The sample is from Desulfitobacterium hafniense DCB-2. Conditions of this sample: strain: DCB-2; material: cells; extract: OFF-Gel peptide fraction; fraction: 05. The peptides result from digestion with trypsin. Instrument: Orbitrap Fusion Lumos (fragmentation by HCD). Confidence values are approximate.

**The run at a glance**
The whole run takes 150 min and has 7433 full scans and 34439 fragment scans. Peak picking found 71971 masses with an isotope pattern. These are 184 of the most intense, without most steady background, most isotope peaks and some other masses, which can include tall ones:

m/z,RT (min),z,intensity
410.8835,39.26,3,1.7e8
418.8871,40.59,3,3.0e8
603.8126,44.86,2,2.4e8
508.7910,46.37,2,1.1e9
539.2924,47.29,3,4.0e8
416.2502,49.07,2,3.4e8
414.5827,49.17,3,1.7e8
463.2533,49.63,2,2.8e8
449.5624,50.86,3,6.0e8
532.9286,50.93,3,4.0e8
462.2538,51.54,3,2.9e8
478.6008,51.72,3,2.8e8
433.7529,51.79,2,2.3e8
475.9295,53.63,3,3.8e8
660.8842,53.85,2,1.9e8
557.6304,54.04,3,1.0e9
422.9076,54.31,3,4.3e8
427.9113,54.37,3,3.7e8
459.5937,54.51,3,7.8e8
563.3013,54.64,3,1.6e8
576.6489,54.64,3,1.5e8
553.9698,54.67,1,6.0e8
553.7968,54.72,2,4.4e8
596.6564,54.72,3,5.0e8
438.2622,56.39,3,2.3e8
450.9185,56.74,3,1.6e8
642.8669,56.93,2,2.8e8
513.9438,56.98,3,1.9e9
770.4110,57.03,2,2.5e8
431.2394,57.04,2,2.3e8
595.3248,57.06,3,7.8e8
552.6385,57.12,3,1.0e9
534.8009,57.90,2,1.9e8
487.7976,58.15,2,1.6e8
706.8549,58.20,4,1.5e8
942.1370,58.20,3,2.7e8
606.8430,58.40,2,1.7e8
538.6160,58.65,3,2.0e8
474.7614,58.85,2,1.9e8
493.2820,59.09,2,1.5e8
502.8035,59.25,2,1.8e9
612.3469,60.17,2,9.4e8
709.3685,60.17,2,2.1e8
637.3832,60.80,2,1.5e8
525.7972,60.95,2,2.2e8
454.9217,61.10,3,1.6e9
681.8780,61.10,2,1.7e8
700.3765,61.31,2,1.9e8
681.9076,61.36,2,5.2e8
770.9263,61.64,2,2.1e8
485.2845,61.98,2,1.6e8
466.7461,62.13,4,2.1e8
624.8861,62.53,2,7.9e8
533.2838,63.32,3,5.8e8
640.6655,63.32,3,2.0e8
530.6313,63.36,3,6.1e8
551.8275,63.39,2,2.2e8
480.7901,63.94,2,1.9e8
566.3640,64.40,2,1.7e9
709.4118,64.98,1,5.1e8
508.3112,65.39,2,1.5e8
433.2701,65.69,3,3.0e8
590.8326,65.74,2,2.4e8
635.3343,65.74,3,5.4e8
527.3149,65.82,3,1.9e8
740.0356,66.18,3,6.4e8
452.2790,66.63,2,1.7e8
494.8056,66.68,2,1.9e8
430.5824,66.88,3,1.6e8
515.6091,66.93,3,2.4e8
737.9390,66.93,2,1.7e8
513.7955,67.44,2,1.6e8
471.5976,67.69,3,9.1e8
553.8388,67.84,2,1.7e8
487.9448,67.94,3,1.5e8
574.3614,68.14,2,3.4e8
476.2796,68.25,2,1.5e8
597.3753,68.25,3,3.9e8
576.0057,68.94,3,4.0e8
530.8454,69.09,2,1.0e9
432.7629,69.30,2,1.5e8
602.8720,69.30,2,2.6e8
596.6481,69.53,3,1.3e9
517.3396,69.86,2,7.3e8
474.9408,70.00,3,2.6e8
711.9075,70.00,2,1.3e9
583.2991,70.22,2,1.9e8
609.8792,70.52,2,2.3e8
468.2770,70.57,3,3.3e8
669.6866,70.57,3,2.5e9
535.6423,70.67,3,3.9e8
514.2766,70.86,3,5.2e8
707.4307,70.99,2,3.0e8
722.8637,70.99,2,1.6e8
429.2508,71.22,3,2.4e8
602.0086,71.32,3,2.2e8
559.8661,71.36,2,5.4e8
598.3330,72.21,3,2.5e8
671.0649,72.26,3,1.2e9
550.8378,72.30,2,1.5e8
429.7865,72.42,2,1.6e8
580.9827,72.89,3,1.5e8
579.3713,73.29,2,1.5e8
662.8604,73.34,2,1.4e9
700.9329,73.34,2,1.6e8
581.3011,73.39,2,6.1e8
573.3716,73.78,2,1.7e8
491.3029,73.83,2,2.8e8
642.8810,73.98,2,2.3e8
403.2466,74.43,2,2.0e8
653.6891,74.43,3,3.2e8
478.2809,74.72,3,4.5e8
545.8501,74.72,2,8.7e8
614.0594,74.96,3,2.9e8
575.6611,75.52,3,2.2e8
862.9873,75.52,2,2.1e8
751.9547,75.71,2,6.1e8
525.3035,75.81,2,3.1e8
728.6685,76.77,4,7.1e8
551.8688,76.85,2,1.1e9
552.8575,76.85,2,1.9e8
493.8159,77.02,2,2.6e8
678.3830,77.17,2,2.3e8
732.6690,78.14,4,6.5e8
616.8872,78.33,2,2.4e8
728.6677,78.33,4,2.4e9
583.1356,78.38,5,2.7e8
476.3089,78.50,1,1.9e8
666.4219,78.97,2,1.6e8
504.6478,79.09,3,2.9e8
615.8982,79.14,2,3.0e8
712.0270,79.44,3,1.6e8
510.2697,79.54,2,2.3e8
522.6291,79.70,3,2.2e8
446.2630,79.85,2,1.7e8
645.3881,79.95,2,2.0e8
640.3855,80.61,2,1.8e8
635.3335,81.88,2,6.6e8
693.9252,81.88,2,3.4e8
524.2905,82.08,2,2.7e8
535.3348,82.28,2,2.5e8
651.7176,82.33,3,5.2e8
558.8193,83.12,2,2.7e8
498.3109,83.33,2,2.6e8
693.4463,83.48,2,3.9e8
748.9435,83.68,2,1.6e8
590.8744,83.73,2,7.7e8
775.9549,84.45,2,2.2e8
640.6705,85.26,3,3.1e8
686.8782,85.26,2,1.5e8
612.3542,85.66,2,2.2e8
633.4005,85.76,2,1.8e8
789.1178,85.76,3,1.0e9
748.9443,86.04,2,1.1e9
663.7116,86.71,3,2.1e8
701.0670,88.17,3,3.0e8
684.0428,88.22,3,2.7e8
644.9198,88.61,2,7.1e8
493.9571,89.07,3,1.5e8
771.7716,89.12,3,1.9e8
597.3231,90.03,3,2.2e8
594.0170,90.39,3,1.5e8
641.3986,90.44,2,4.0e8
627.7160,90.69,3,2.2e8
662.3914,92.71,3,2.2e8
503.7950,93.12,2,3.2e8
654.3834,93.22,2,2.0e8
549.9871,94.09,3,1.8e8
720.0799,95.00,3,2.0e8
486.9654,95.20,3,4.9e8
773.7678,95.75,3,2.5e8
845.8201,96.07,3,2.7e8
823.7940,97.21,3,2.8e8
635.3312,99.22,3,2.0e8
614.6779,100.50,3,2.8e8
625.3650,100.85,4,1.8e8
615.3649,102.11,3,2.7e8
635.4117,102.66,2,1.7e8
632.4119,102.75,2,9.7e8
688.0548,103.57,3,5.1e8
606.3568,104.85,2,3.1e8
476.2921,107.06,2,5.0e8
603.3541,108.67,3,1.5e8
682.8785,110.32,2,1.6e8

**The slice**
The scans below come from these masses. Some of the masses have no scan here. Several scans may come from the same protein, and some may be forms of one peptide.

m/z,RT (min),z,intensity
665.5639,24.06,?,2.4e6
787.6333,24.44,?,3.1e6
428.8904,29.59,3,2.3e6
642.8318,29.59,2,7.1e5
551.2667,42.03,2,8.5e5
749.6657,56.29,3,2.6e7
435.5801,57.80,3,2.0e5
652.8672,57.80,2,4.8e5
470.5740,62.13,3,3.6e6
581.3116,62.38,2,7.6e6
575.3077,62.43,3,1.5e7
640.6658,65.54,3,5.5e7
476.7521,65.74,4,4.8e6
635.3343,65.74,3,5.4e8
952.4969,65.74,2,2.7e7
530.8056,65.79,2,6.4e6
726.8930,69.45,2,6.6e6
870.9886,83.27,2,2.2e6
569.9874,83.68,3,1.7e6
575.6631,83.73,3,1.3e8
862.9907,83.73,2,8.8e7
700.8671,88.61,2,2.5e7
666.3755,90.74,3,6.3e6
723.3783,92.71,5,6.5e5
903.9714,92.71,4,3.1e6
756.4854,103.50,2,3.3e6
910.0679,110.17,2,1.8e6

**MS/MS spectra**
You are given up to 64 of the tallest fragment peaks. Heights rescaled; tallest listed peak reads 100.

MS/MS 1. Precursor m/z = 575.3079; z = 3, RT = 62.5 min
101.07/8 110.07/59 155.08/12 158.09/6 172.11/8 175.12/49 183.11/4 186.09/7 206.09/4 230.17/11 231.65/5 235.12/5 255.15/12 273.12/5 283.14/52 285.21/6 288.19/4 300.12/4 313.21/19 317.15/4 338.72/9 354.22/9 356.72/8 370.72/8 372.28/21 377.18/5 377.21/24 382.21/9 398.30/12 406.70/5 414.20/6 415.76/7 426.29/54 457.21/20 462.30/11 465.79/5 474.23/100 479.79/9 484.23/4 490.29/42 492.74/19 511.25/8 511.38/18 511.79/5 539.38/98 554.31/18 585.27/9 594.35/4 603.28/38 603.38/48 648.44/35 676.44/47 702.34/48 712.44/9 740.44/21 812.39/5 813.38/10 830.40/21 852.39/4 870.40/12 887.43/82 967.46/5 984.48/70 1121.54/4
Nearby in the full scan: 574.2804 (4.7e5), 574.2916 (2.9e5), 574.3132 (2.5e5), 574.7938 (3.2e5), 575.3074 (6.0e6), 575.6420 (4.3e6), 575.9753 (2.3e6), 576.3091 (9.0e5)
Interpretation: (tmt)-M(ox)IIHPGQVEPSN(deam)R [firm, 99%]
Matched peaks: 175.12 -> y1, 377.18 -> y3, 474.23 -> y4, 603.28 -> y5, 702.34 -> y6, 830.40 -> y7, 887.43 -> y8, 984.48 -> y9, 492.74 -> y9^2, 1121.54 -> y10, 377.21 -> b1, 490.29 -> b2, 603.38 -> b3, 740.44 -> b4, 370.72 -> b4^2, 511.79 -> b7^2, 158.09 -> y1-NH3, 273.12 -> y2-NH3, 457.21 -> y4-NH3, 585.27 -> y5-H2O, 812.39 -> y7-H2O, 813.38 -> y7-NH3, 406.70 -> y7-H2O^2, 870.40 -> y8-NH3, 967.46 -> y9-NH3, 484.23 -> y9-NH3^2, 426.29 -> b2-CH4SO, 539.38 -> b3-CH4SO, 676.44 -> b4-CH4SO, 462.30 -> a2, 712.44 -> a4, 155.08 -> int. PG, 186.09 -> int. GQ, 235.12 -> int. HP, 283.14 -> int. PGQ, 300.12 -> int. PSN(deam), 382.21 -> int. PGQV, 414.20 -> int. GQVE, 511.25 -> int. PGQVE, 101.07 -> imm(Q), 110.07 -> imm(H), 230.17 -> cleaved tag

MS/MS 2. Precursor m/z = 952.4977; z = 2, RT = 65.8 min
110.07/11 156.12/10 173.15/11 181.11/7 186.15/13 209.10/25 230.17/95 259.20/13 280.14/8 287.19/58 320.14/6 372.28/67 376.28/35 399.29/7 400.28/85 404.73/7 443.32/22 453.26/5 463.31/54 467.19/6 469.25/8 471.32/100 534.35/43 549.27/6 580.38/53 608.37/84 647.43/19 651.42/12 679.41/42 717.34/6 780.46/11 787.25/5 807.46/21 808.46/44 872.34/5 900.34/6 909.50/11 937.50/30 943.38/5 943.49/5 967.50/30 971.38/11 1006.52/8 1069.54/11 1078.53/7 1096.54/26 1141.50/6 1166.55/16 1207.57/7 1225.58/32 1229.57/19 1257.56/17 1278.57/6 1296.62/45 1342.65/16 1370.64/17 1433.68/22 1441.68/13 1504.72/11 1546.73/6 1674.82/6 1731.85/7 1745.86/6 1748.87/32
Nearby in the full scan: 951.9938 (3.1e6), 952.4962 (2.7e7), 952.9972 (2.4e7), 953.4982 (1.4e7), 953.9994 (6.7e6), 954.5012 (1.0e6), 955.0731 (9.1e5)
Interpretation: (tmt)-GIAHAEEC(cam)C(cam)LASK(tmt) [firm, 99%]
Matched peaks: 376.28 -> y1, 463.31 -> y2, 534.35 -> y3, 647.43 -> y4, 807.46 -> y5, 967.50 -> y6, 1096.54 -> y7, 1225.58 -> y8, 1296.62 -> y9, 1433.68 -> y10, 717.34 -> y10^2, 1504.72 -> y11, 287.19 -> b1, 400.28 -> b2, 471.32 -> b3, 608.37 -> b4, 679.41 -> b5, 808.46 -> b6, 404.73 -> b6^2, 937.50 -> b7, 469.25 -> b7^2, 549.27 -> b8^2, 1257.56 -> b9, 1370.64 -> b10, 1441.68 -> b11, 1078.53 -> y7-H2O, 1207.57 -> y8-H2O, 259.20 -> a1, 372.28 -> a2, 443.32 -> a3, 580.38 -> a4, 651.42 -> a5, 780.46 -> a6, 909.50 -> a7, 1229.57 -> a9, 1342.65 -> a10, 943.49 -> p-H2O^2, 181.11 -> int. AH-CO, 209.10 -> int. AH, 280.14 -> int. AHA, 467.19 -> int. HAEE, 110.07 -> imm(H), 230.17 -> cleaved tag

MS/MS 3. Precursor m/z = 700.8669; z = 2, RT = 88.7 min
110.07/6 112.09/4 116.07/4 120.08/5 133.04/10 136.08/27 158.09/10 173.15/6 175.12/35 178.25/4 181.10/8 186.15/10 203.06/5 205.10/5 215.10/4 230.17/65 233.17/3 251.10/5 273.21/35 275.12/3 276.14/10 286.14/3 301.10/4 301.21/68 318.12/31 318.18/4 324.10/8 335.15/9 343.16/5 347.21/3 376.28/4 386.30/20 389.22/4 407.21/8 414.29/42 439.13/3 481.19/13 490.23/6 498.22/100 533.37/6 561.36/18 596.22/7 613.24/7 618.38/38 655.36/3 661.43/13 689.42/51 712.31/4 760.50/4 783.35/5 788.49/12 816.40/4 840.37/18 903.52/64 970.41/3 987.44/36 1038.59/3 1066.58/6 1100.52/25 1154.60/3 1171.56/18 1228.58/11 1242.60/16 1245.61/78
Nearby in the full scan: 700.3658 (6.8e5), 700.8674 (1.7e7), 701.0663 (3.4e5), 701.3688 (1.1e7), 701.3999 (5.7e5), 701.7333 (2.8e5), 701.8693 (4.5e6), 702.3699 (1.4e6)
Interpretation: (tmt)-AIFGAVDYC(cam)R [firm, 99%]
Matched peaks: 175.12 -> y1, 335.15 -> y2, 498.22 -> y3, 613.24 -> y4, 712.31 -> y5, 783.35 -> y6, 840.37 -> y7, 987.44 -> y8, 1100.52 -> y9, 301.21 -> b1, 414.29 -> b2, 561.36 -> b3, 618.38 -> b4, 689.42 -> b5, 788.49 -> b6, 903.52 -> b7, 1066.58 -> b8, 158.09 -> y1-NH3, 318.12 -> y2-NH3, 481.19 -> y3-NH3, 596.22 -> y4-NH3, 970.41 -> y8-NH3, 273.21 -> a1, 386.30 -> a2, 533.37 -> a3, 661.43 -> a5, 760.50 -> a6, 1038.59 -> a8, 205.10 -> int. FG, 215.10 -> int. VD, 276.14 -> int. FGA, 286.14 -> int. AVD, 318.18 -> int. IFG, 324.10 -> int. YC(cam), 343.16 -> int. GAVD, 389.22 -> int. IFGA, 439.13 -> int. DYC(cam), 112.09 -> imm(R-NH3), 120.08 -> imm(F), 133.04 -> imm(C(cam)), 136.08 -> imm(Y), 230.17 -> cleaved tag

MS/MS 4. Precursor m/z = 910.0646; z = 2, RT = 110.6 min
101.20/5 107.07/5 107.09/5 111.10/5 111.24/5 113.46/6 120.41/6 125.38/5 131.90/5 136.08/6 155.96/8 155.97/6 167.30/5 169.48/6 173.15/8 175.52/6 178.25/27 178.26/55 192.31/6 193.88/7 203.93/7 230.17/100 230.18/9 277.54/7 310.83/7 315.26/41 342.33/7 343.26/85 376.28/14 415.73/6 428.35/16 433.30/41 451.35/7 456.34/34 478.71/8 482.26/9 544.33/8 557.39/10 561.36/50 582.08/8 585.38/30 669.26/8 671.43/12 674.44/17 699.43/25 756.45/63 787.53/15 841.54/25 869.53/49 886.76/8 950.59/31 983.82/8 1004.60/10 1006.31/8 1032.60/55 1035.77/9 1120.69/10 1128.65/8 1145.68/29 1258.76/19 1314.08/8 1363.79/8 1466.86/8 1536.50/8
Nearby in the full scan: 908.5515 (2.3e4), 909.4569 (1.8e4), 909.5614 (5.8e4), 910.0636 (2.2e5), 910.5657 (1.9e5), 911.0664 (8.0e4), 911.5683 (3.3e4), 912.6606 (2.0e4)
Interpretation: (tmt)-LIENGIYLIQGK(tmt) [firm, 99%]
Matched peaks: 376.28 -> y1, 433.30 -> y2, 561.36 -> y3, 674.44 -> y4, 787.53 -> y5, 950.59 -> y6, 1120.69 -> y8, 1363.79 -> y10, 343.26 -> b1, 456.34 -> b2, 585.38 -> b3, 699.43 -> b4, 756.45 -> b5, 869.53 -> b6, 1032.60 -> b7, 1145.68 -> b8, 1258.76 -> b9, 544.33 -> y3-NH3, 1128.65 -> b8-NH3, 315.26 -> a1, 428.35 -> a2, 557.39 -> a3, 671.43 -> a4, 841.54 -> a6, 1004.60 -> a7, 136.08 -> imm(Y), 230.17 -> cleaved tag

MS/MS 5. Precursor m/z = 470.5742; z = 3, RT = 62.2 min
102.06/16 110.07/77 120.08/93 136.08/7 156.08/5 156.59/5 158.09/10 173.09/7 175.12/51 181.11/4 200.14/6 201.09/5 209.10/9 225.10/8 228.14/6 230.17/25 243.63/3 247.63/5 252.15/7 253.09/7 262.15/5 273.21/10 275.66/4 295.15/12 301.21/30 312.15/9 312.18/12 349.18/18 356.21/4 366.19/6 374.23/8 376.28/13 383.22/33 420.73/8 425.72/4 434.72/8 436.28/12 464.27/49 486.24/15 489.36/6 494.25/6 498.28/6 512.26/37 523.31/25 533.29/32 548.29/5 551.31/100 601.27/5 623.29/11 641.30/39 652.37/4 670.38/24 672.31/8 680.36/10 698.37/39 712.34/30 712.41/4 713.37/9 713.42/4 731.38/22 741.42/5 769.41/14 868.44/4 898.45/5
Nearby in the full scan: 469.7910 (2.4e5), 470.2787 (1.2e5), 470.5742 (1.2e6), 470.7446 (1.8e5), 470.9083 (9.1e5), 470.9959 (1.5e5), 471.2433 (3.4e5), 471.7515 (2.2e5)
Interpretation: (tmt)-AYSFAEEAHR [firm, 99%]
Matched peaks: 175.12 -> y1, 312.18 -> y2, 156.59 -> y2^2, 383.22 -> y3, 512.26 -> y4, 641.30 -> y5, 712.34 -> y6, 301.21 -> b1, 464.27 -> b2, 551.31 -> b3, 698.37 -> b4, 769.41 -> b5, 898.45 -> b6, 158.09 -> y1-NH3, 295.15 -> y2-NH3, 366.19 -> y3-NH3, 494.25 -> y4-H2O, 247.63 -> y4-H2O^2, 623.29 -> y5-H2O, 312.15 -> y5-H2O^2, 533.29 -> b3-H2O, 680.36 -> b4-H2O, 273.21 -> a1, 436.28 -> a2, 523.31 -> a3, 670.38 -> a4, 741.42 -> a5, 173.09 -> int. AE-CO, 181.11 -> int. AH-CO, 201.09 -> int. AE, 209.10 -> int. AH, 102.06 -> imm(E), 110.07 -> imm(H), 120.08 -> imm(F), 136.08 -> imm(Y), 230.17 -> cleaved tag

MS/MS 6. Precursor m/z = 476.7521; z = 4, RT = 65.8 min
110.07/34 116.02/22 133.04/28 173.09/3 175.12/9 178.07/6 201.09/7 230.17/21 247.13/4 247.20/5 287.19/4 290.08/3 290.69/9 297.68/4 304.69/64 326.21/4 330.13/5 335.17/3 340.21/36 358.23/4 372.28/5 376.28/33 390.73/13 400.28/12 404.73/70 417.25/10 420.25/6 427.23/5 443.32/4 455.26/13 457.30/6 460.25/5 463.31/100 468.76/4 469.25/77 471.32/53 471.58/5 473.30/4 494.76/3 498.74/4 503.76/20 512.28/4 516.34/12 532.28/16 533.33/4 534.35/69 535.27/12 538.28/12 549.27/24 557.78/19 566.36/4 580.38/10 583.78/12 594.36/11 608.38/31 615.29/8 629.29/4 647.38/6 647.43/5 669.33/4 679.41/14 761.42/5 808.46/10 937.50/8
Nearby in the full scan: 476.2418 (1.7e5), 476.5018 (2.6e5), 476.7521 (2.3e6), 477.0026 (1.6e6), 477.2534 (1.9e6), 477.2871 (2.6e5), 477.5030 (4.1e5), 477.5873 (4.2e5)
Same neutral mass as scan 2, at another charge and at about the same time. Recurring here: scan 2's b6^2, b7, b7^2, b8^2, y1, y2, y3 and y4.
Interpretation: (tmt)-GIAHAEEC(cam)C(cam)LASK(tmt) [firm, 99%]
Matched peaks: 376.28 -> y1, 463.31 -> y2, 534.35 -> y3, 647.43 -> y4, 287.19 -> b1, 400.28 -> b2, 471.32 -> b3, 608.38 -> b4, 304.69 -> b4^2, 679.41 -> b5, 340.21 -> b5^2, 808.46 -> b6, 404.73 -> b6^2, 937.50 -> b7, 469.25 -> b7^2, 549.27 -> b8^2, 629.29 -> b9^2, 516.34 -> y3-H2O, 460.25 -> b7-H2O^2, 372.28 -> a2, 443.32 -> a3, 580.38 -> a4, 173.09 -> int. AE-CO, 201.09 -> int. AE, 290.08 -> int. EC(cam), 330.13 -> int. AEE, 110.07 -> imm(H), 133.04 -> imm(C(cam)), 230.17 -> cleaved tag

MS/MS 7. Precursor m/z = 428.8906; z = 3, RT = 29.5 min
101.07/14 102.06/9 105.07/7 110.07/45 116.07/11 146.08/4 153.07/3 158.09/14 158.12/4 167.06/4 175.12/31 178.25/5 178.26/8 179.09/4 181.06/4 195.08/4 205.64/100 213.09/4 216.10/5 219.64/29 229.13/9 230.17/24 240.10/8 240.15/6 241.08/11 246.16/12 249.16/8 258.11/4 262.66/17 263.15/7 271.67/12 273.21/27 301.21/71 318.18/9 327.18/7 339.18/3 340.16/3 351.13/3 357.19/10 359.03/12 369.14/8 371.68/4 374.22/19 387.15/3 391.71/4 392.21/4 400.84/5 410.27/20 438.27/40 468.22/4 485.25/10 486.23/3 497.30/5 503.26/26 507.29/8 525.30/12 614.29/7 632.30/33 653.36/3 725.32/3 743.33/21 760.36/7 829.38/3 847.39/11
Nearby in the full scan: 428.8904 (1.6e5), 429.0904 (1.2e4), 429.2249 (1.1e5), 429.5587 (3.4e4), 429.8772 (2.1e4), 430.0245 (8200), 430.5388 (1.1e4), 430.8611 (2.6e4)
Interpretation: (tmt)-AHSQEEQAR [firm, 99%]
Matched peaks: 175.12 -> y1, 246.16 -> y2, 374.22 -> y3, 503.26 -> y4, 632.30 -> y5, 760.36 -> y6, 847.39 -> y7, 301.21 -> b1, 438.27 -> b2, 219.64 -> b2^2, 525.30 -> b3, 263.15 -> b3^2, 653.36 -> b4, 327.18 -> b4^2, 391.71 -> b5^2, 158.09 -> y1-NH3, 229.13 -> y2-NH3, 357.19 -> y3-NH3, 485.25 -> y4-H2O, 486.23 -> y4-NH3, 614.29 -> y5-H2O, 743.33 -> y6-NH3, 371.68 -> y6-H2O^2, 829.38 -> y7-H2O, 507.29 -> b3-H2O, 318.18 -> b4-H2O^2, 273.21 -> a1, 410.27 -> a2, 497.30 -> a3, 216.10 -> int. SQ, 240.10 -> int. QE-H2O, 258.11 -> int. QE, 369.14 -> int. QEE-H2O, 387.15 -> int. QEE, 101.07 -> imm(Q), 102.06 -> imm(E), 110.07 -> imm(H), 230.17 -> cleaved tag

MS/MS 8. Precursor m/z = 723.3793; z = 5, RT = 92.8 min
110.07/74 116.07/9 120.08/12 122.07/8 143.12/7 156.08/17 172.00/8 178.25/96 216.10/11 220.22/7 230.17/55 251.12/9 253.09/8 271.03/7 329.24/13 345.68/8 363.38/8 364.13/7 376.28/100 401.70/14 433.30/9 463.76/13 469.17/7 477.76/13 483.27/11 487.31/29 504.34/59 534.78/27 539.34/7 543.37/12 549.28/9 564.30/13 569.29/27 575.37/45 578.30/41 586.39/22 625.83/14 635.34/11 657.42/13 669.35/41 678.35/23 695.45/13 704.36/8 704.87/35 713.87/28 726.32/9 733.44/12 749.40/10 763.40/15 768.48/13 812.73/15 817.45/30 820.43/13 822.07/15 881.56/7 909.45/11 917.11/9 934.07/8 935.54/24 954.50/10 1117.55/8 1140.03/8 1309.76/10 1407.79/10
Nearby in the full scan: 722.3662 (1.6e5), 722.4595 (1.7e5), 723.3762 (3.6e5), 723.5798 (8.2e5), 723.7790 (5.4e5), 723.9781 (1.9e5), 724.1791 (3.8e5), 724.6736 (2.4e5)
Interpretation: (tmt)-VLTNC(cam)HNSLSAVGGTINEDDHVFGLSAAQK(tmt) [firm, 99%]
Matched peaks: 376.28 -> y1, 504.34 -> y2, 575.37 -> y3, 733.44 -> y5, 329.24 -> b1, 543.37 -> b3, 657.42 -> b4, 817.45 -> b5, 954.50 -> b6, 477.76 -> b6^2, 534.78 -> b7^2, 578.30 -> b8^2, 678.35 -> b10^2, 713.87 -> b11^2, 763.40 -> b12^2, 820.43 -> b14^2, 822.07 -> b21^3, 487.31 -> y2-NH3, 569.29 -> b8-H2O^2, 625.83 -> b9-H2O^2, 669.35 -> b10-H2O^2, 704.87 -> b11-H2O^2, 216.10 -> int. TN, 253.09 -> int. DH, 110.07 -> imm(H), 120.08 -> imm(F), 230.17 -> cleaved tag

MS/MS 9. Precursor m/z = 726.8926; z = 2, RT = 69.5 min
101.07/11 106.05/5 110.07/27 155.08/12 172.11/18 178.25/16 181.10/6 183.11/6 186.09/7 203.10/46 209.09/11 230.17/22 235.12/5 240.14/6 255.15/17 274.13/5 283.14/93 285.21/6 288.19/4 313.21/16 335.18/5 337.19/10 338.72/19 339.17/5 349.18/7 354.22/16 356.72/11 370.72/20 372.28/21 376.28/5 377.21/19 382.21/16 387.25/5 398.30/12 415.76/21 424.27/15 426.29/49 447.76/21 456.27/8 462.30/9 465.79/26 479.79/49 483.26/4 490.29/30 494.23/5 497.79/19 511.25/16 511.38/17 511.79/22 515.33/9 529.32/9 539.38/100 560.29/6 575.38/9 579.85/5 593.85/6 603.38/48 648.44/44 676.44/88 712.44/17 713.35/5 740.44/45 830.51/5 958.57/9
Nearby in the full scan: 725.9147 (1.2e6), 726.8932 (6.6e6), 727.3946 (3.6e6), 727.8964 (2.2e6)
Compared with scan 1, the neutral mass is about 271.13 Da lighter. The peaks in common include that scan's b1, b2, b3, b4 and b7^2. Shifted by that mass: that scan's y3 to 106.05 (y1 here), y4 to 203.10 (y2 here), y9 to 713.35 (y7 here).
Interpretation: (tmt)-M(ox)IIHPGQVEPS [firm, 99%]
Matched peaks: 106.05 -> y1, 203.10 -> y2, 713.35 -> y7, 377.21 -> b1, 490.29 -> b2, 603.38 -> b3, 740.44 -> b4, 447.76 -> b6^2, 511.79 -> b7^2, 426.29 -> b2-CH4SO, 539.38 -> b3-CH4SO, 676.44 -> b4-CH4SO, 830.51 -> b6-CH4SO, 958.57 -> b7-CH4SO, 462.30 -> a2, 575.38 -> a3, 712.44 -> a4, 283.14 -> int. PGQ, 382.21 -> int. PGQV, 511.25 -> int. PGQVE, 101.07 -> imm(Q), 110.07 -> imm(H), 230.17 -> cleaved tag

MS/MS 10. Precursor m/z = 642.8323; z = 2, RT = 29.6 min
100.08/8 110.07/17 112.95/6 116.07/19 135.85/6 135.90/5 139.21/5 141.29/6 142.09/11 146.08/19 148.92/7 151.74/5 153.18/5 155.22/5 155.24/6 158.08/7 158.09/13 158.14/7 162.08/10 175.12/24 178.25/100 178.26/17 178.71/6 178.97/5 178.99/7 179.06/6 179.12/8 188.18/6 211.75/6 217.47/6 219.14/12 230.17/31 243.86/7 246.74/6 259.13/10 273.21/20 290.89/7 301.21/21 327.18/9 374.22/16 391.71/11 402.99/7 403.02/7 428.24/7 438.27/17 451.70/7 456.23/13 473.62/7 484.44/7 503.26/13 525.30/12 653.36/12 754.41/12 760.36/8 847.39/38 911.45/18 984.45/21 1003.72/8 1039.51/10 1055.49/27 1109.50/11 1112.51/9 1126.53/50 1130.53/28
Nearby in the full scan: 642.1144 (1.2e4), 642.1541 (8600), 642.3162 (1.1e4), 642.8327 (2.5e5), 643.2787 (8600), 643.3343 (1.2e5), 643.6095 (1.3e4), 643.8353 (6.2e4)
The same neutral mass as scan 7, at another charge and at about the same time. Recurring here: that scan's b4, b4^2, b5^2, y1, y3, y4, y6 and y7.
Interpretation: (tmt)-AHSQEEQAR [firm, 99%]
Matched peaks: 175.12 -> y1, 374.22 -> y3, 503.26 -> y4, 760.36 -> y6, 847.39 -> y7, 984.45 -> y8, 301.21 -> b1, 438.27 -> b2, 525.30 -> b3, 653.36 -> b4, 327.18 -> b4^2, 391.71 -> b5^2, 911.45 -> b6, 456.23 -> b6^2, 1039.51 -> b7, 158.09 -> y1-NH3, 273.21 -> a1, 110.07 -> imm(H), 230.17 -> cleaved tag

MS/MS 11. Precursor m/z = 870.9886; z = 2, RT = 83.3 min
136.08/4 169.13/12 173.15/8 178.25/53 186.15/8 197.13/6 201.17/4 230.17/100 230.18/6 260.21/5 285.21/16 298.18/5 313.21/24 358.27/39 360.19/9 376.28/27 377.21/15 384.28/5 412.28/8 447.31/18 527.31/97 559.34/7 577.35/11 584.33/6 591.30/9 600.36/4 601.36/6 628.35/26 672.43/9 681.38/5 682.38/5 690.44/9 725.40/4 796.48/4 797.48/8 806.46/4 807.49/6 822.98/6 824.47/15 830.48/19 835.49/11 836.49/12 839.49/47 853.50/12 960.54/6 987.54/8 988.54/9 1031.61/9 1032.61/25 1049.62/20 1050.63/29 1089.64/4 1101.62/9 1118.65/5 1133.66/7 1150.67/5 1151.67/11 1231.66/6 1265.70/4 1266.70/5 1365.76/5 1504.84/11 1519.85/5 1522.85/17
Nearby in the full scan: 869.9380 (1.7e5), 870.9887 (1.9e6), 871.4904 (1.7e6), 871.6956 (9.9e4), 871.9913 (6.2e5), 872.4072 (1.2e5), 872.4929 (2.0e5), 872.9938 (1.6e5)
Interpretation: no confident match

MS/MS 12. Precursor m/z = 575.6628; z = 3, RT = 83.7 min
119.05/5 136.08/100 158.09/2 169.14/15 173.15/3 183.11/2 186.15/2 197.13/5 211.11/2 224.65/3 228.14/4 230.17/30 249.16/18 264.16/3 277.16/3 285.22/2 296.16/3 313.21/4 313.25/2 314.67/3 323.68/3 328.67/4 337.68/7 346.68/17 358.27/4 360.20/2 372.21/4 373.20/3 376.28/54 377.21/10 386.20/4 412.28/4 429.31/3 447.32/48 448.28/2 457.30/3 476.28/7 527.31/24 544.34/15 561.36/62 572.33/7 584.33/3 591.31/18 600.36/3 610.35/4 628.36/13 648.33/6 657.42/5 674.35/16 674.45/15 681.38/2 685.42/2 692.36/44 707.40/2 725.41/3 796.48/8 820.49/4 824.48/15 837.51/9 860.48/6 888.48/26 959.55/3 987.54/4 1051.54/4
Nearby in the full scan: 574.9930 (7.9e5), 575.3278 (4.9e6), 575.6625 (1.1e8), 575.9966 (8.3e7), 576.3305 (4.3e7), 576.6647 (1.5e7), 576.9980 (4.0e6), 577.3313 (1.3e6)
Interpretation: (tmt)-M(ox)VDTPVYLNAK(tmt) [firm, 99%]
Matched peaks: 376.28 -> y1, 447.32 -> y2, 561.36 -> y3, 674.45 -> y4, 837.51 -> y5, 377.21 -> b1, 476.28 -> b2, 591.31 -> b3, 692.36 -> b4, 888.48 -> b6, 1051.54 -> b7, 358.27 -> y1-H2O, 429.31 -> y2-H2O, 544.34 -> y3-NH3, 657.42 -> y4-NH3, 820.49 -> y5-NH3, 412.28 -> b2-CH4SO, 527.31 -> b3-CH4SO, 628.36 -> b4-CH4SO, 674.35 -> b4-H2O, 725.41 -> b5-CH4SO, 824.48 -> b6-CH4SO, 987.54 -> b7-CH4SO, 448.28 -> a2, 860.48 -> a6, 169.14 -> int. PV-CO, 197.13 -> int. PV, 228.14 -> int. LN, 249.16 -> int. YL-CO, 277.16 -> int. YL, 360.20 -> int. PVY, 136.08 -> imm(Y), 230.17 -> cleaved tag

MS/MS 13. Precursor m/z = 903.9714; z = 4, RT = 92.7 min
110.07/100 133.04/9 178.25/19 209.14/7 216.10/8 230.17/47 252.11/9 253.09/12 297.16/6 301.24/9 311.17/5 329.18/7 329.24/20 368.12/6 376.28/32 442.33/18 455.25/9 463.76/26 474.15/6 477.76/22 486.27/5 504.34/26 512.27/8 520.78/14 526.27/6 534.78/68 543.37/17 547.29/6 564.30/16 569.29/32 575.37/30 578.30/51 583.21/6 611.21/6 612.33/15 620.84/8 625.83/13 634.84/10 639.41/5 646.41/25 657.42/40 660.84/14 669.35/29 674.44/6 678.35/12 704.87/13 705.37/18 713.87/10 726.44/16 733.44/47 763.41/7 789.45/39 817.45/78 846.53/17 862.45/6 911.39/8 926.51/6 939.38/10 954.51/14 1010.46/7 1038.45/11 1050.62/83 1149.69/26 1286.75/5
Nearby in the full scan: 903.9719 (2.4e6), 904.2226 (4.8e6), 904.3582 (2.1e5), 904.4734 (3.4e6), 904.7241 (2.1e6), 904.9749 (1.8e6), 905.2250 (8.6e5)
The same neutral mass as scan 8, in a different charge state and at about the same time. Shared peaks include scan 8's b8^2, b10^2, b11^2, b12^2, y1, y2, y3 and y5.
Interpretation: (tmt)-VLTNC(cam)HNSLSAVGGTINEDDHVFGLSAAQK(tmt) [firm, 99%]
Matched peaks: 376.28 -> y1, 504.34 -> y2, 575.37 -> y3, 646.41 -> y4, 733.44 -> y5, 846.53 -> y6, 1050.62 -> y8, 1149.69 -> y9, 1286.75 -> y10, 329.24 -> b1, 442.33 -> b2, 543.37 -> b3, 657.42 -> b4, 817.45 -> b5, 954.51 -> b6, 477.76 -> b6^2, 534.78 -> b7^2, 578.30 -> b8^2, 634.84 -> b9^2, 678.35 -> b10^2, 713.87 -> b11^2, 763.41 -> b12^2, 639.41 -> b4-H2O, 526.27 -> b7-NH3^2, 569.29 -> b8-H2O^2, 625.83 -> b9-H2O^2, 669.35 -> b10-H2O^2, 704.87 -> b11-H2O^2, 301.24 -> a1, 789.45 -> a5, 926.51 -> a6, 216.10 -> int. TN, 252.11 -> int. HN, 253.09 -> int. DH, 311.17 -> int. LTN-H2O, 329.18 -> int. LTN, 368.12 -> int. DDH, 474.15 -> int. NEDD, 110.07 -> imm(H), 133.04 -> imm(C(cam)), 230.17 -> cleaved tag, 705.37 -> b11-H2O^2+i

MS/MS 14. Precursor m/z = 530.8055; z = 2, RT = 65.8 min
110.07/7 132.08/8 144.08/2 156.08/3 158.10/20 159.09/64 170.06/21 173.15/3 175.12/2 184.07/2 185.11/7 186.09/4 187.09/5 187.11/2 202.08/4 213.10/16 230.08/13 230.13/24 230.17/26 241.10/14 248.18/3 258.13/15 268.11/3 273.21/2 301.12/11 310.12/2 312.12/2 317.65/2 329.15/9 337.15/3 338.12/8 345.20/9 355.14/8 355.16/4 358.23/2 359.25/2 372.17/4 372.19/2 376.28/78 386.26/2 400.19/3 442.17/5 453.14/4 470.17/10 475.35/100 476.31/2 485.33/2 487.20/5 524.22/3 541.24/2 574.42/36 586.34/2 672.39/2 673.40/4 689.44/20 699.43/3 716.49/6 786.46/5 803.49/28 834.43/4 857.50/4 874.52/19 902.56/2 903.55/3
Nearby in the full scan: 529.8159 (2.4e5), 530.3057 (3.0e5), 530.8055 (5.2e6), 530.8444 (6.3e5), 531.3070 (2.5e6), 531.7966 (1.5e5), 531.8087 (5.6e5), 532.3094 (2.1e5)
Interpretation: WANDVVK(tmt) [firm, 99%]
Matched peaks: 376.28 -> y1, 475.35 -> y2, 574.42 -> y3, 689.44 -> y4, 803.49 -> y5, 874.52 -> y6, 258.13 -> b2, 372.17 -> b3, 487.20 -> b4, 359.25 -> y1-NH3, 786.46 -> y5-NH3, 857.50 -> y6-NH3, 355.14 -> b3-NH3, 470.17 -> b4-NH3, 230.13 -> a2, 186.09 -> int. AN, 202.08 -> int. ND-CO, 230.08 -> int. ND, 301.12 -> int. AND, 329.15 -> int. NDV, 400.19 -> int. ANDV, 159.09 -> imm(W), 230.17 -> cleaved tag

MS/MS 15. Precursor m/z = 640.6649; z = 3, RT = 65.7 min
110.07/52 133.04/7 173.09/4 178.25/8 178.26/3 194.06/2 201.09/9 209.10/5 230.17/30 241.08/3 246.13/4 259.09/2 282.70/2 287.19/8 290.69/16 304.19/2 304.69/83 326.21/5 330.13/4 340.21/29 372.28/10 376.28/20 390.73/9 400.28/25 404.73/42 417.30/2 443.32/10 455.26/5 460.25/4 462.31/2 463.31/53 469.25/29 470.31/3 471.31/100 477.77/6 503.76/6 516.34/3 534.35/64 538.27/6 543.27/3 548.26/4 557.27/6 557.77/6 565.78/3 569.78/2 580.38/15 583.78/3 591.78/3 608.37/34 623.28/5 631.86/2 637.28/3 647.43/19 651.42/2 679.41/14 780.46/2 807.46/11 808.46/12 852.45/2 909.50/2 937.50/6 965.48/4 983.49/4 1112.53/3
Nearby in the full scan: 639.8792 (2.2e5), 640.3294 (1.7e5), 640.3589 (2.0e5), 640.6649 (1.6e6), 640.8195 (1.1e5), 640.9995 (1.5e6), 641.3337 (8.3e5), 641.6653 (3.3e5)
Interpretation: not identified

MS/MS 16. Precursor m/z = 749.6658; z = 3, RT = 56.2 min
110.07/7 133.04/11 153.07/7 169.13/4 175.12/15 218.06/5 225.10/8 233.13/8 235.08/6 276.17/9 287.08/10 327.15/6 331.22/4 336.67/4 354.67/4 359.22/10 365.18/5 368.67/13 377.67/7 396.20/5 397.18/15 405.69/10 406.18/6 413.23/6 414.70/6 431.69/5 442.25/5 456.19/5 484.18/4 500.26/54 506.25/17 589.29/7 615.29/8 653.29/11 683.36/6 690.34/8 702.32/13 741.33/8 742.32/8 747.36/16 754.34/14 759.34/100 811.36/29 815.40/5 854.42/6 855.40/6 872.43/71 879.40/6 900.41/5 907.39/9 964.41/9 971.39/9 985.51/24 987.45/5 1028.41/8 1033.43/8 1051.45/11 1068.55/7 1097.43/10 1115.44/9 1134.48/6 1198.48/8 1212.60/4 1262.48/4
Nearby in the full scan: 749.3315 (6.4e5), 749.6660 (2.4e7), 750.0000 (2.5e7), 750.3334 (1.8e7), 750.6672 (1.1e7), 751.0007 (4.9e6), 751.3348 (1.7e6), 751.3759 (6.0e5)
Interpretation: (tmt)-EMM(diox)TGC(cam)GSM(ox)ILGSDSHTR [tentative, 50%]; or (tmt)-EM(diox)MTGC(cam)GSM(ox)ILGSDSHTR [tentative, 40%]
The site of the modification is ambiguous.
Matched peaks for the leading candidate: 175.12 -> y1, 276.17 -> y2, 413.23 -> y3, 500.26 -> y4, 615.29 -> y5, 702.32 -> y6, 759.34 -> y7, 872.43 -> y8, 985.51 -> y9, 359.22 -> b1, 653.29 -> b3, 754.34 -> b4, 811.36 -> b5, 971.39 -> b6, 1028.41 -> b7, 1115.44 -> b8, 1262.48 -> b9, 396.20 -> y3-NH3, 741.33 -> y7-H2O, 742.32 -> y7-NH3, 854.42 -> y8-H2O, 855.40 -> y8-NH3, 1068.55 -> y10-CH4SO, 1212.60 -> y12-CH4SO, 1097.43 -> b8-H2O, 1198.48 -> b9-CH4SO, 331.22 -> a1, 218.06 -> int. GC(cam), 225.10 -> int. SH, 235.08 -> int. SM(ox), 110.07 -> imm(H), 133.04 -> imm(C(cam))

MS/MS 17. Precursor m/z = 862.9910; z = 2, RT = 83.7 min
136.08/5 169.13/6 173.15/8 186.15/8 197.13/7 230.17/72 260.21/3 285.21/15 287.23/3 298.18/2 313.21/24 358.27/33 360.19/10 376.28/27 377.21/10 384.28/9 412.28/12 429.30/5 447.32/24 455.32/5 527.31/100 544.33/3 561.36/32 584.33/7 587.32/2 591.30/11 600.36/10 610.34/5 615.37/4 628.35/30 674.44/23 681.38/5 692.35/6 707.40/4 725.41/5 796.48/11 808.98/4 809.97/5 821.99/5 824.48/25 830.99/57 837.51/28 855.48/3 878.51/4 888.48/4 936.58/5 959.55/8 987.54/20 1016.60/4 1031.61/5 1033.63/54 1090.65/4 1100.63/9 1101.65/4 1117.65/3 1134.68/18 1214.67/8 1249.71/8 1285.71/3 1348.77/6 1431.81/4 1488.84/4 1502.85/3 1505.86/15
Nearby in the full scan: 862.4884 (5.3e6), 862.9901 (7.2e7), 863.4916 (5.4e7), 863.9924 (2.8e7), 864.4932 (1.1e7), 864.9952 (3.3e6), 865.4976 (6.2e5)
The same neutral mass as scan 12, at another charge and at about the same time. Shared peaks include that scan's b3, b4, b6, y1, y2, y3, y4 and y5.
Interpretation: (tmt)-M(ox)VDTPVYLNAK(tmt) [firm, 99%]
Matched peaks: 376.28 -> y1, 447.32 -> y2, 561.36 -> y3, 674.44 -> y4, 837.51 -> y5, 936.58 -> y6, 1033.63 -> y7, 1134.68 -> y8, 1249.71 -> y9, 1348.77 -> y10, 377.21 -> b1, 591.30 -> b3, 692.35 -> b4, 888.48 -> b6, 358.27 -> y1-H2O, 429.30 -> y2-H2O, 544.33 -> y3-NH3, 1016.60 -> y7-NH3, 1117.65 -> y8-NH3, 412.28 -> b2-CH4SO, 527.31 -> b3-CH4SO, 628.35 -> b4-CH4SO, 725.41 -> b5-CH4SO, 824.48 -> b6-CH4SO, 987.54 -> b7-CH4SO, 1100.63 -> b8-CH4SO, 1214.67 -> b9-CH4SO, 1285.71 -> b10-CH4SO, 830.99 -> p-CH4SO^2, 298.18 -> int. TPV, 360.19 -> int. PVY, 587.32 -> int. PVYLN, 136.08 -> imm(Y), 230.17 -> cleaved tag

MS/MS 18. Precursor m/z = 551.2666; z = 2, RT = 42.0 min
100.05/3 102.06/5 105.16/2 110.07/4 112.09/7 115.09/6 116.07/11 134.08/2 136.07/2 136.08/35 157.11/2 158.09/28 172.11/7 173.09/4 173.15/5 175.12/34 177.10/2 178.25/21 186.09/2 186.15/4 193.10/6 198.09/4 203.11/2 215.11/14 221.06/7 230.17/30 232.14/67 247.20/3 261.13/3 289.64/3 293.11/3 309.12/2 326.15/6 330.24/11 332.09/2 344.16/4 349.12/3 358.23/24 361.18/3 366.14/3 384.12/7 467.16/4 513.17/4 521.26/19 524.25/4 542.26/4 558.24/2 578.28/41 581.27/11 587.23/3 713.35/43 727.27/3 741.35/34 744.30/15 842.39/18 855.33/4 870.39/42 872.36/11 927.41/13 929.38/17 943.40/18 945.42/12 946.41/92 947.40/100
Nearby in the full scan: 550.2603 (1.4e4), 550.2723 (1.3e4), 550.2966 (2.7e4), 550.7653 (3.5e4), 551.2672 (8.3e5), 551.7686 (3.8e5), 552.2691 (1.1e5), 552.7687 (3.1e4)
Interpretation: (tmt)-QM(diox)GYEGR [good, 90%]
Matched peaks: 175.12 -> y1, 232.14 -> y2, 361.18 -> y3, 524.25 -> y4, 581.27 -> y5, 744.30 -> y6, 358.23 -> b1, 521.26 -> b2, 578.28 -> b3, 741.35 -> b4, 870.39 -> b5, 927.41 -> b6, 157.11 -> y1-H2O, 158.09 -> y1-NH3, 215.11 -> y2-NH3, 344.16 -> y3-NH3, 727.27 -> y6-NH3, 330.24 -> a1, 713.35 -> a4, 842.39 -> a5, 542.26 -> p-H2O^2, 221.06 -> int. M(diox)G, 293.11 -> int. YE, 384.12 -> int. M(diox)GY, 513.17 -> int. M(diox)GYE, 102.06 -> imm(E), 112.09 -> imm(R-NH3), 136.08 -> imm(Y), 230.17 -> cleaved tag

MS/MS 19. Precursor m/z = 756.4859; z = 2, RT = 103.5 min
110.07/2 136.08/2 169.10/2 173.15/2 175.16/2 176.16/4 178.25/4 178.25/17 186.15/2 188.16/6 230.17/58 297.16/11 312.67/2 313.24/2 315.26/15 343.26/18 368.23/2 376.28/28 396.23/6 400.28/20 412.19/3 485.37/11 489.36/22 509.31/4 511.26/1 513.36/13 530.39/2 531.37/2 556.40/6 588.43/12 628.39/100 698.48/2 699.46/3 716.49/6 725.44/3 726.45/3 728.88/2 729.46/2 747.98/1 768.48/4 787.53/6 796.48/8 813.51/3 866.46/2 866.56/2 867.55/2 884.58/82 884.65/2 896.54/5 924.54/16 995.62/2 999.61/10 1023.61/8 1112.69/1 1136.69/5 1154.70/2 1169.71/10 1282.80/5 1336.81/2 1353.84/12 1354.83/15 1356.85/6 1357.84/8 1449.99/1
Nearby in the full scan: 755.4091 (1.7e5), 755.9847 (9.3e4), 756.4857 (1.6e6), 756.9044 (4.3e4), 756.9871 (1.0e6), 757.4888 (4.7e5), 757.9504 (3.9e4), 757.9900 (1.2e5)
Interpretation: (tmt)-LGLDPAQVLK(tmt) [firm, 99%]
Matched peaks: 376.28 -> y1, 489.36 -> y2, 588.43 -> y3, 716.49 -> y4, 787.53 -> y5, 884.58 -> y6, 999.61 -> y7, 1112.69 -> y8, 1169.71 -> y9, 343.26 -> b1, 400.28 -> b2, 513.36 -> b3, 628.39 -> b4, 725.44 -> b5, 796.48 -> b6, 924.54 -> b7, 1023.61 -> b8, 1136.69 -> b9, 698.48 -> y4-H2O, 699.46 -> y4-NH3, 867.55 -> y6-NH3, 315.26 -> a1, 485.37 -> a3, 768.48 -> a6, 896.54 -> a7, 995.62 -> a8, 747.98 -> p-NH3^2, 169.10 -> int. PA, 297.16 -> int. PAQ, 396.23 -> int. PAQV, 412.19 -> int. DPAQ, 509.31 -> int. PAQVL, 230.17 -> cleaved tag

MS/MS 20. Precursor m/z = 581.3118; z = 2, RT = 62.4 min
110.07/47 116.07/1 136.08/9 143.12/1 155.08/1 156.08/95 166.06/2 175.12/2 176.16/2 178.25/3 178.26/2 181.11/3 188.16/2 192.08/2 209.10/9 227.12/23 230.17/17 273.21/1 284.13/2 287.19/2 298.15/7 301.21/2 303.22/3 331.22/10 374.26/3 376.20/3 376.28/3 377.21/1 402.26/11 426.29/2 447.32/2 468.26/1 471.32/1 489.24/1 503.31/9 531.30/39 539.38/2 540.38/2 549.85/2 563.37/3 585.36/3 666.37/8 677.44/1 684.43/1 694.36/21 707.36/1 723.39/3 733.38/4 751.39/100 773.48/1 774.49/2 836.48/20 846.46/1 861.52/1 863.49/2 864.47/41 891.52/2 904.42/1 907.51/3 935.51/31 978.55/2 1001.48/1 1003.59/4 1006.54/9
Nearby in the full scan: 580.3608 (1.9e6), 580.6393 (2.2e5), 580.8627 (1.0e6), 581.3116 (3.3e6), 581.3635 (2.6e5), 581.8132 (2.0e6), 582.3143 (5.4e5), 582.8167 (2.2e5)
Interpretation: (tmt)-TAEYGIAAH [firm, 99%]
Matched peaks: 156.08 -> y1, 227.12 -> y2, 298.15 -> y3, 468.26 -> y5, 331.22 -> b1, 402.26 -> b2, 531.30 -> b3, 694.36 -> b4, 751.39 -> b5, 864.47 -> b6, 935.51 -> b7, 1006.54 -> b8, 209.10 -> y2-H2O, 733.38 -> b5-H2O, 846.46 -> b6-H2O, 303.22 -> a1, 374.26 -> a2, 503.31 -> a3, 666.37 -> a4, 723.39 -> a5, 836.48 -> a6, 907.51 -> a7, 978.55 -> a8, 110.07 -> imm(H), 136.08 -> imm(Y), 230.17 -> cleaved tag

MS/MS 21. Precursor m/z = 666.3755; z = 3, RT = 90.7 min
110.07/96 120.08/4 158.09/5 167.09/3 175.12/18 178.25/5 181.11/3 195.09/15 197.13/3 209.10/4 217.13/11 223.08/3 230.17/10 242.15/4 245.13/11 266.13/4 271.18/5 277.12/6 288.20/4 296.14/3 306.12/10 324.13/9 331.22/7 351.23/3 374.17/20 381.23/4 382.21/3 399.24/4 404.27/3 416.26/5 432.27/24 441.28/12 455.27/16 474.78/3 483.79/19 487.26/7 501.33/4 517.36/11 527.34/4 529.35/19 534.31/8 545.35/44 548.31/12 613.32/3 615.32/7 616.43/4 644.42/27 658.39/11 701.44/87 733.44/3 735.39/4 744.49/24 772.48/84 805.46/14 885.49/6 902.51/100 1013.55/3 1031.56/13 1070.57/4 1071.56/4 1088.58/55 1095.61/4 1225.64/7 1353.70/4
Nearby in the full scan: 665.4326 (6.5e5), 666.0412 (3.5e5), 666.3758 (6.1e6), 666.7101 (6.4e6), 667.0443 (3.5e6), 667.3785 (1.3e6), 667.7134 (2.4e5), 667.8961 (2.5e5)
Interpretation: (tmt)-TTLVGAHGEPFEIQIR [firm, 99%]
Matched peaks: 175.12 -> y1, 288.20 -> y2, 416.26 -> y3, 529.35 -> y4, 658.39 -> y5, 805.46 -> y6, 902.51 -> y7, 1031.56 -> y8, 1088.58 -> y9, 1225.64 -> y10, 613.32 -> y10^2, 1353.70 -> y12, 331.22 -> b1, 432.27 -> b2, 545.35 -> b3, 644.42 -> b4, 701.44 -> b5, 772.48 -> b6, 455.27 -> b7^2, 483.79 -> b8^2, 1095.61 -> b9, 548.31 -> b9^2, 158.09 -> y1-NH3, 271.18 -> y2-NH3, 399.24 -> y3-NH3, 885.49 -> y7-NH3, 1013.55 -> y8-H2O, 1070.57 -> y9-H2O, 527.34 -> b3-H2O, 474.78 -> b8-H2O^2, 404.27 -> a2, 517.36 -> a3, 616.43 -> a4, 744.49 -> a6, 167.09 -> int. HG-CO, 181.11 -> int. AH-CO, 195.09 -> int. HG, 209.10 -> int. AH, 217.13 -> int. PF-CO, 242.15 -> int. IQ, 245.13 -> int. PF, 266.13 -> int. GAH, 277.12 -> int. FE, 306.12 -> int. HGE-H2O, 324.13 -> int. HGE, 374.17 -> int. EPF, 487.26 -> int. PFEI, 615.32 -> int. PFEIQ, 110.07 -> imm(H), 120.08 -> imm(F), 230.17 -> cleaved tag, 1071.56 -> y9-H2O+i

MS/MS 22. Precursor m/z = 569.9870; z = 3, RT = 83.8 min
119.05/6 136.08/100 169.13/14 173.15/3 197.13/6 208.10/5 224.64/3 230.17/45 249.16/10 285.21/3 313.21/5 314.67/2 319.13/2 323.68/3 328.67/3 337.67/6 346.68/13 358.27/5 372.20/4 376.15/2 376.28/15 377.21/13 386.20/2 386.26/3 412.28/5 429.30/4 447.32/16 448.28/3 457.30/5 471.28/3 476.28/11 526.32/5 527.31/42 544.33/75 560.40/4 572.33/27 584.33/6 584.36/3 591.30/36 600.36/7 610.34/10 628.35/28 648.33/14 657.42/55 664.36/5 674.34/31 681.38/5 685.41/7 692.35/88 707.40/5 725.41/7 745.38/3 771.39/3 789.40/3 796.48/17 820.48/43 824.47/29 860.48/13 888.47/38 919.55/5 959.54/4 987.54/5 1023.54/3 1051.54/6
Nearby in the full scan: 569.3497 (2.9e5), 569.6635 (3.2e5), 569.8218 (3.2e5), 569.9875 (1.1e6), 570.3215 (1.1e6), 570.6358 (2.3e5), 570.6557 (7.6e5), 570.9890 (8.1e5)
Against scan 12, this peptide measures about 17.03 Da lighter. Recurring here: that scan's b1, b2, b3, b4, b6, b7, y1 and y2. Moved by the same mass: that scan's y3 to 544.33, y4 to 657.42, y5 to 820.48.
Interpretation: (tmt)-M(ox)VDTPVYLN(-nh3)AK(tmt) [fair, 75%]; or something unlisted [speculative, 25%]
Matched peaks: 376.28 -> y1, 447.32 -> y2, 544.33 -> y3, 657.42 -> y4, 820.48 -> y5, 919.55 -> y6, 377.21 -> b1, 476.28 -> b2, 591.30 -> b3, 692.35 -> b4, 789.40 -> b5, 888.47 -> b6, 1051.54 -> b7, 358.27 -> y1-H2O, 429.30 -> y2-H2O, 526.32 -> y3-H2O, 527.31 -> y3-NH3, 412.28 -> b2-CH4SO, 628.35 -> b4-CH4SO, 674.34 -> b4-H2O, 725.41 -> b5-CH4SO, 771.39 -> b5-H2O, 824.47 -> b6-CH4SO, 987.54 -> b7-CH4SO, 448.28 -> a2, 664.36 -> a4, 860.48 -> a6, 1023.54 -> a7, 169.13 -> int. PV-CO, 197.13 -> int. PV, 136.08 -> imm(Y), 230.17 -> cleaved tag

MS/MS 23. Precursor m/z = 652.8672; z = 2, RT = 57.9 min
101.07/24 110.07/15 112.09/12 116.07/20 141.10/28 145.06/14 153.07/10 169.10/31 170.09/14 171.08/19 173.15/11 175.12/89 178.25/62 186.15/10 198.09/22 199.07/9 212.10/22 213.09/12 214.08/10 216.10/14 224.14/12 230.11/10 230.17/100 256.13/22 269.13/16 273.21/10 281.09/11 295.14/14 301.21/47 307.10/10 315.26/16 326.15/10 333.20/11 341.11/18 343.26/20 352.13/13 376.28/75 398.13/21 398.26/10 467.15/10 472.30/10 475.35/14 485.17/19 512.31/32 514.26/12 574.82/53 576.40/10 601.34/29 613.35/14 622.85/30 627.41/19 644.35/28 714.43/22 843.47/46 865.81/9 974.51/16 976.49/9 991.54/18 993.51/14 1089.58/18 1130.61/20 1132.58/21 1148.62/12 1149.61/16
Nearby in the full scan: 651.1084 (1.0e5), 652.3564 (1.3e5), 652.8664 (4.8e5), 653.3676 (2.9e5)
Interpretation: (tmt)-LEELEMRR [firm, 99%]
Matched peaks: 175.12 -> y1, 343.26 -> b1, 472.30 -> b2, 601.34 -> b3, 714.43 -> b4, 843.47 -> b5, 974.51 -> b6, 1130.61 -> b7, 315.26 -> a1, 644.35 -> p-NH3^2, 112.09 -> imm(R-NH3), 230.17 -> cleaved tag

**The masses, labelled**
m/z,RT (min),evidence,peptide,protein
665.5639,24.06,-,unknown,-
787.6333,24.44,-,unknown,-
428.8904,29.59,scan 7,(tmt)-AHSQEEQAR,GTP diphosphokinase (B8FQT9)
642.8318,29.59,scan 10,(tmt)-AHSQEEQAR,GTP diphosphokinase (B8FQT9)
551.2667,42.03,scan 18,(tmt)-QM(diox)GYEGR,Citryl-CoA lyase (B8G048)
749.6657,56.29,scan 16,(tmt)-EMM(diox)TGC(cam)GSM(ox)ILGSDSHTR (site uncertain),Aconitate hydratase domain protein (B8FZW9)
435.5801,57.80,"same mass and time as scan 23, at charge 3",(tmt)-LEELEMRR,Citryl-CoA lyase (B8G048)
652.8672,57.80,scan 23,(tmt)-LEELEMRR,Citryl-CoA lyase (B8G048)
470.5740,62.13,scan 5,(tmt)-AYSFAEEAHR,GTP diphosphokinase (B8FQT9)
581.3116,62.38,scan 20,(tmt)-TAEYGIAAH,GTP diphosphokinase (B8FQT9)
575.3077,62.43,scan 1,(tmt)-M(ox)IIHPGQVEPSN(deam)R,Citryl-CoA lyase (B8G048)
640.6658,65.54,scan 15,unknown,-
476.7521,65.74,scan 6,(tmt)-GIAHAEEC(cam)C(cam)LASK(tmt),Citryl-CoA lyase (B8G048)
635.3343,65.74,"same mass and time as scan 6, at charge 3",(tmt)-GIAHAEEC(cam)C(cam)LASK(tmt),Citryl-CoA lyase (B8G048)
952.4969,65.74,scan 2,(tmt)-GIAHAEEC(cam)C(cam)LASK(tmt),Citryl-CoA lyase (B8G048)
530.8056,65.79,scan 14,WANDVVK(tmt),Citryl-CoA lyase (B8G048)
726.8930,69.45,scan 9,(tmt)-M(ox)IIHPGQVEPS,Citryl-CoA lyase (B8G048)
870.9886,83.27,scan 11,unknown,-
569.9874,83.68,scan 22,(tmt)-M(ox)VDTPVYLN(-nh3)AK(tmt) (uncertain),"Citryl-CoA lyase (B8G048), if the peptide is right"
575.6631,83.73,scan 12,(tmt)-M(ox)VDTPVYLNAK(tmt),Citryl-CoA lyase (B8G048)
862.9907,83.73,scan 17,(tmt)-M(ox)VDTPVYLNAK(tmt),Citryl-CoA lyase (B8G048)
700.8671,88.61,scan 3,(tmt)-AIFGAVDYC(cam)R,Citryl-CoA lyase (B8G048)
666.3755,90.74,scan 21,(tmt)-TTLVGAHGEPFEIQIR,GTP diphosphokinase (B8FQT9)
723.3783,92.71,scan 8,(tmt)-VLTNC(cam)HNSLSAVGGTINEDDHVFGLSAAQK(tmt),Aconitate hydratase domain protein (B8FZW9)
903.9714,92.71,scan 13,(tmt)-VLTNC(cam)HNSLSAVGGTINEDDHVFGLSAAQK(tmt),Aconitate hydratase domain protein (B8FZW9)
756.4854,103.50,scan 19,(tmt)-LGLDPAQVLK(tmt),GTP diphosphokinase (B8FQT9)
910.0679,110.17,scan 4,(tmt)-LIENGIYLIQGK(tmt),Aconitate hydratase domain protein (B8FZW9)

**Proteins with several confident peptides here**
- Scans 1, 2, 3, 6, 9, 12, 14, 17, 18 and 23: 8 peptides of Citryl-CoA lyase (Dhaf_3086, B8G048). These scans cover residues 108-115, 133-145, 150-159, 213-232, 243-249 and 269-279 of its 295 residues. Scan 22 may belong here too.
- Scans 4, 8, 13 and 16: 3 peptides of Aconitate hydratase domain protein (Dhaf_1133, B8FZW9). These scans cover residues 4-15, 106-135 and 154-171 of its 783 residues.
- Scans 5, 7, 10, 19, 20 and 21: 5 peptides of GTP diphosphokinase (Dhaf_3609, B8FQT9). These scans cover residues 24-33, 306-321, 328-336, 497-506 and 624-632 of its 726 residues.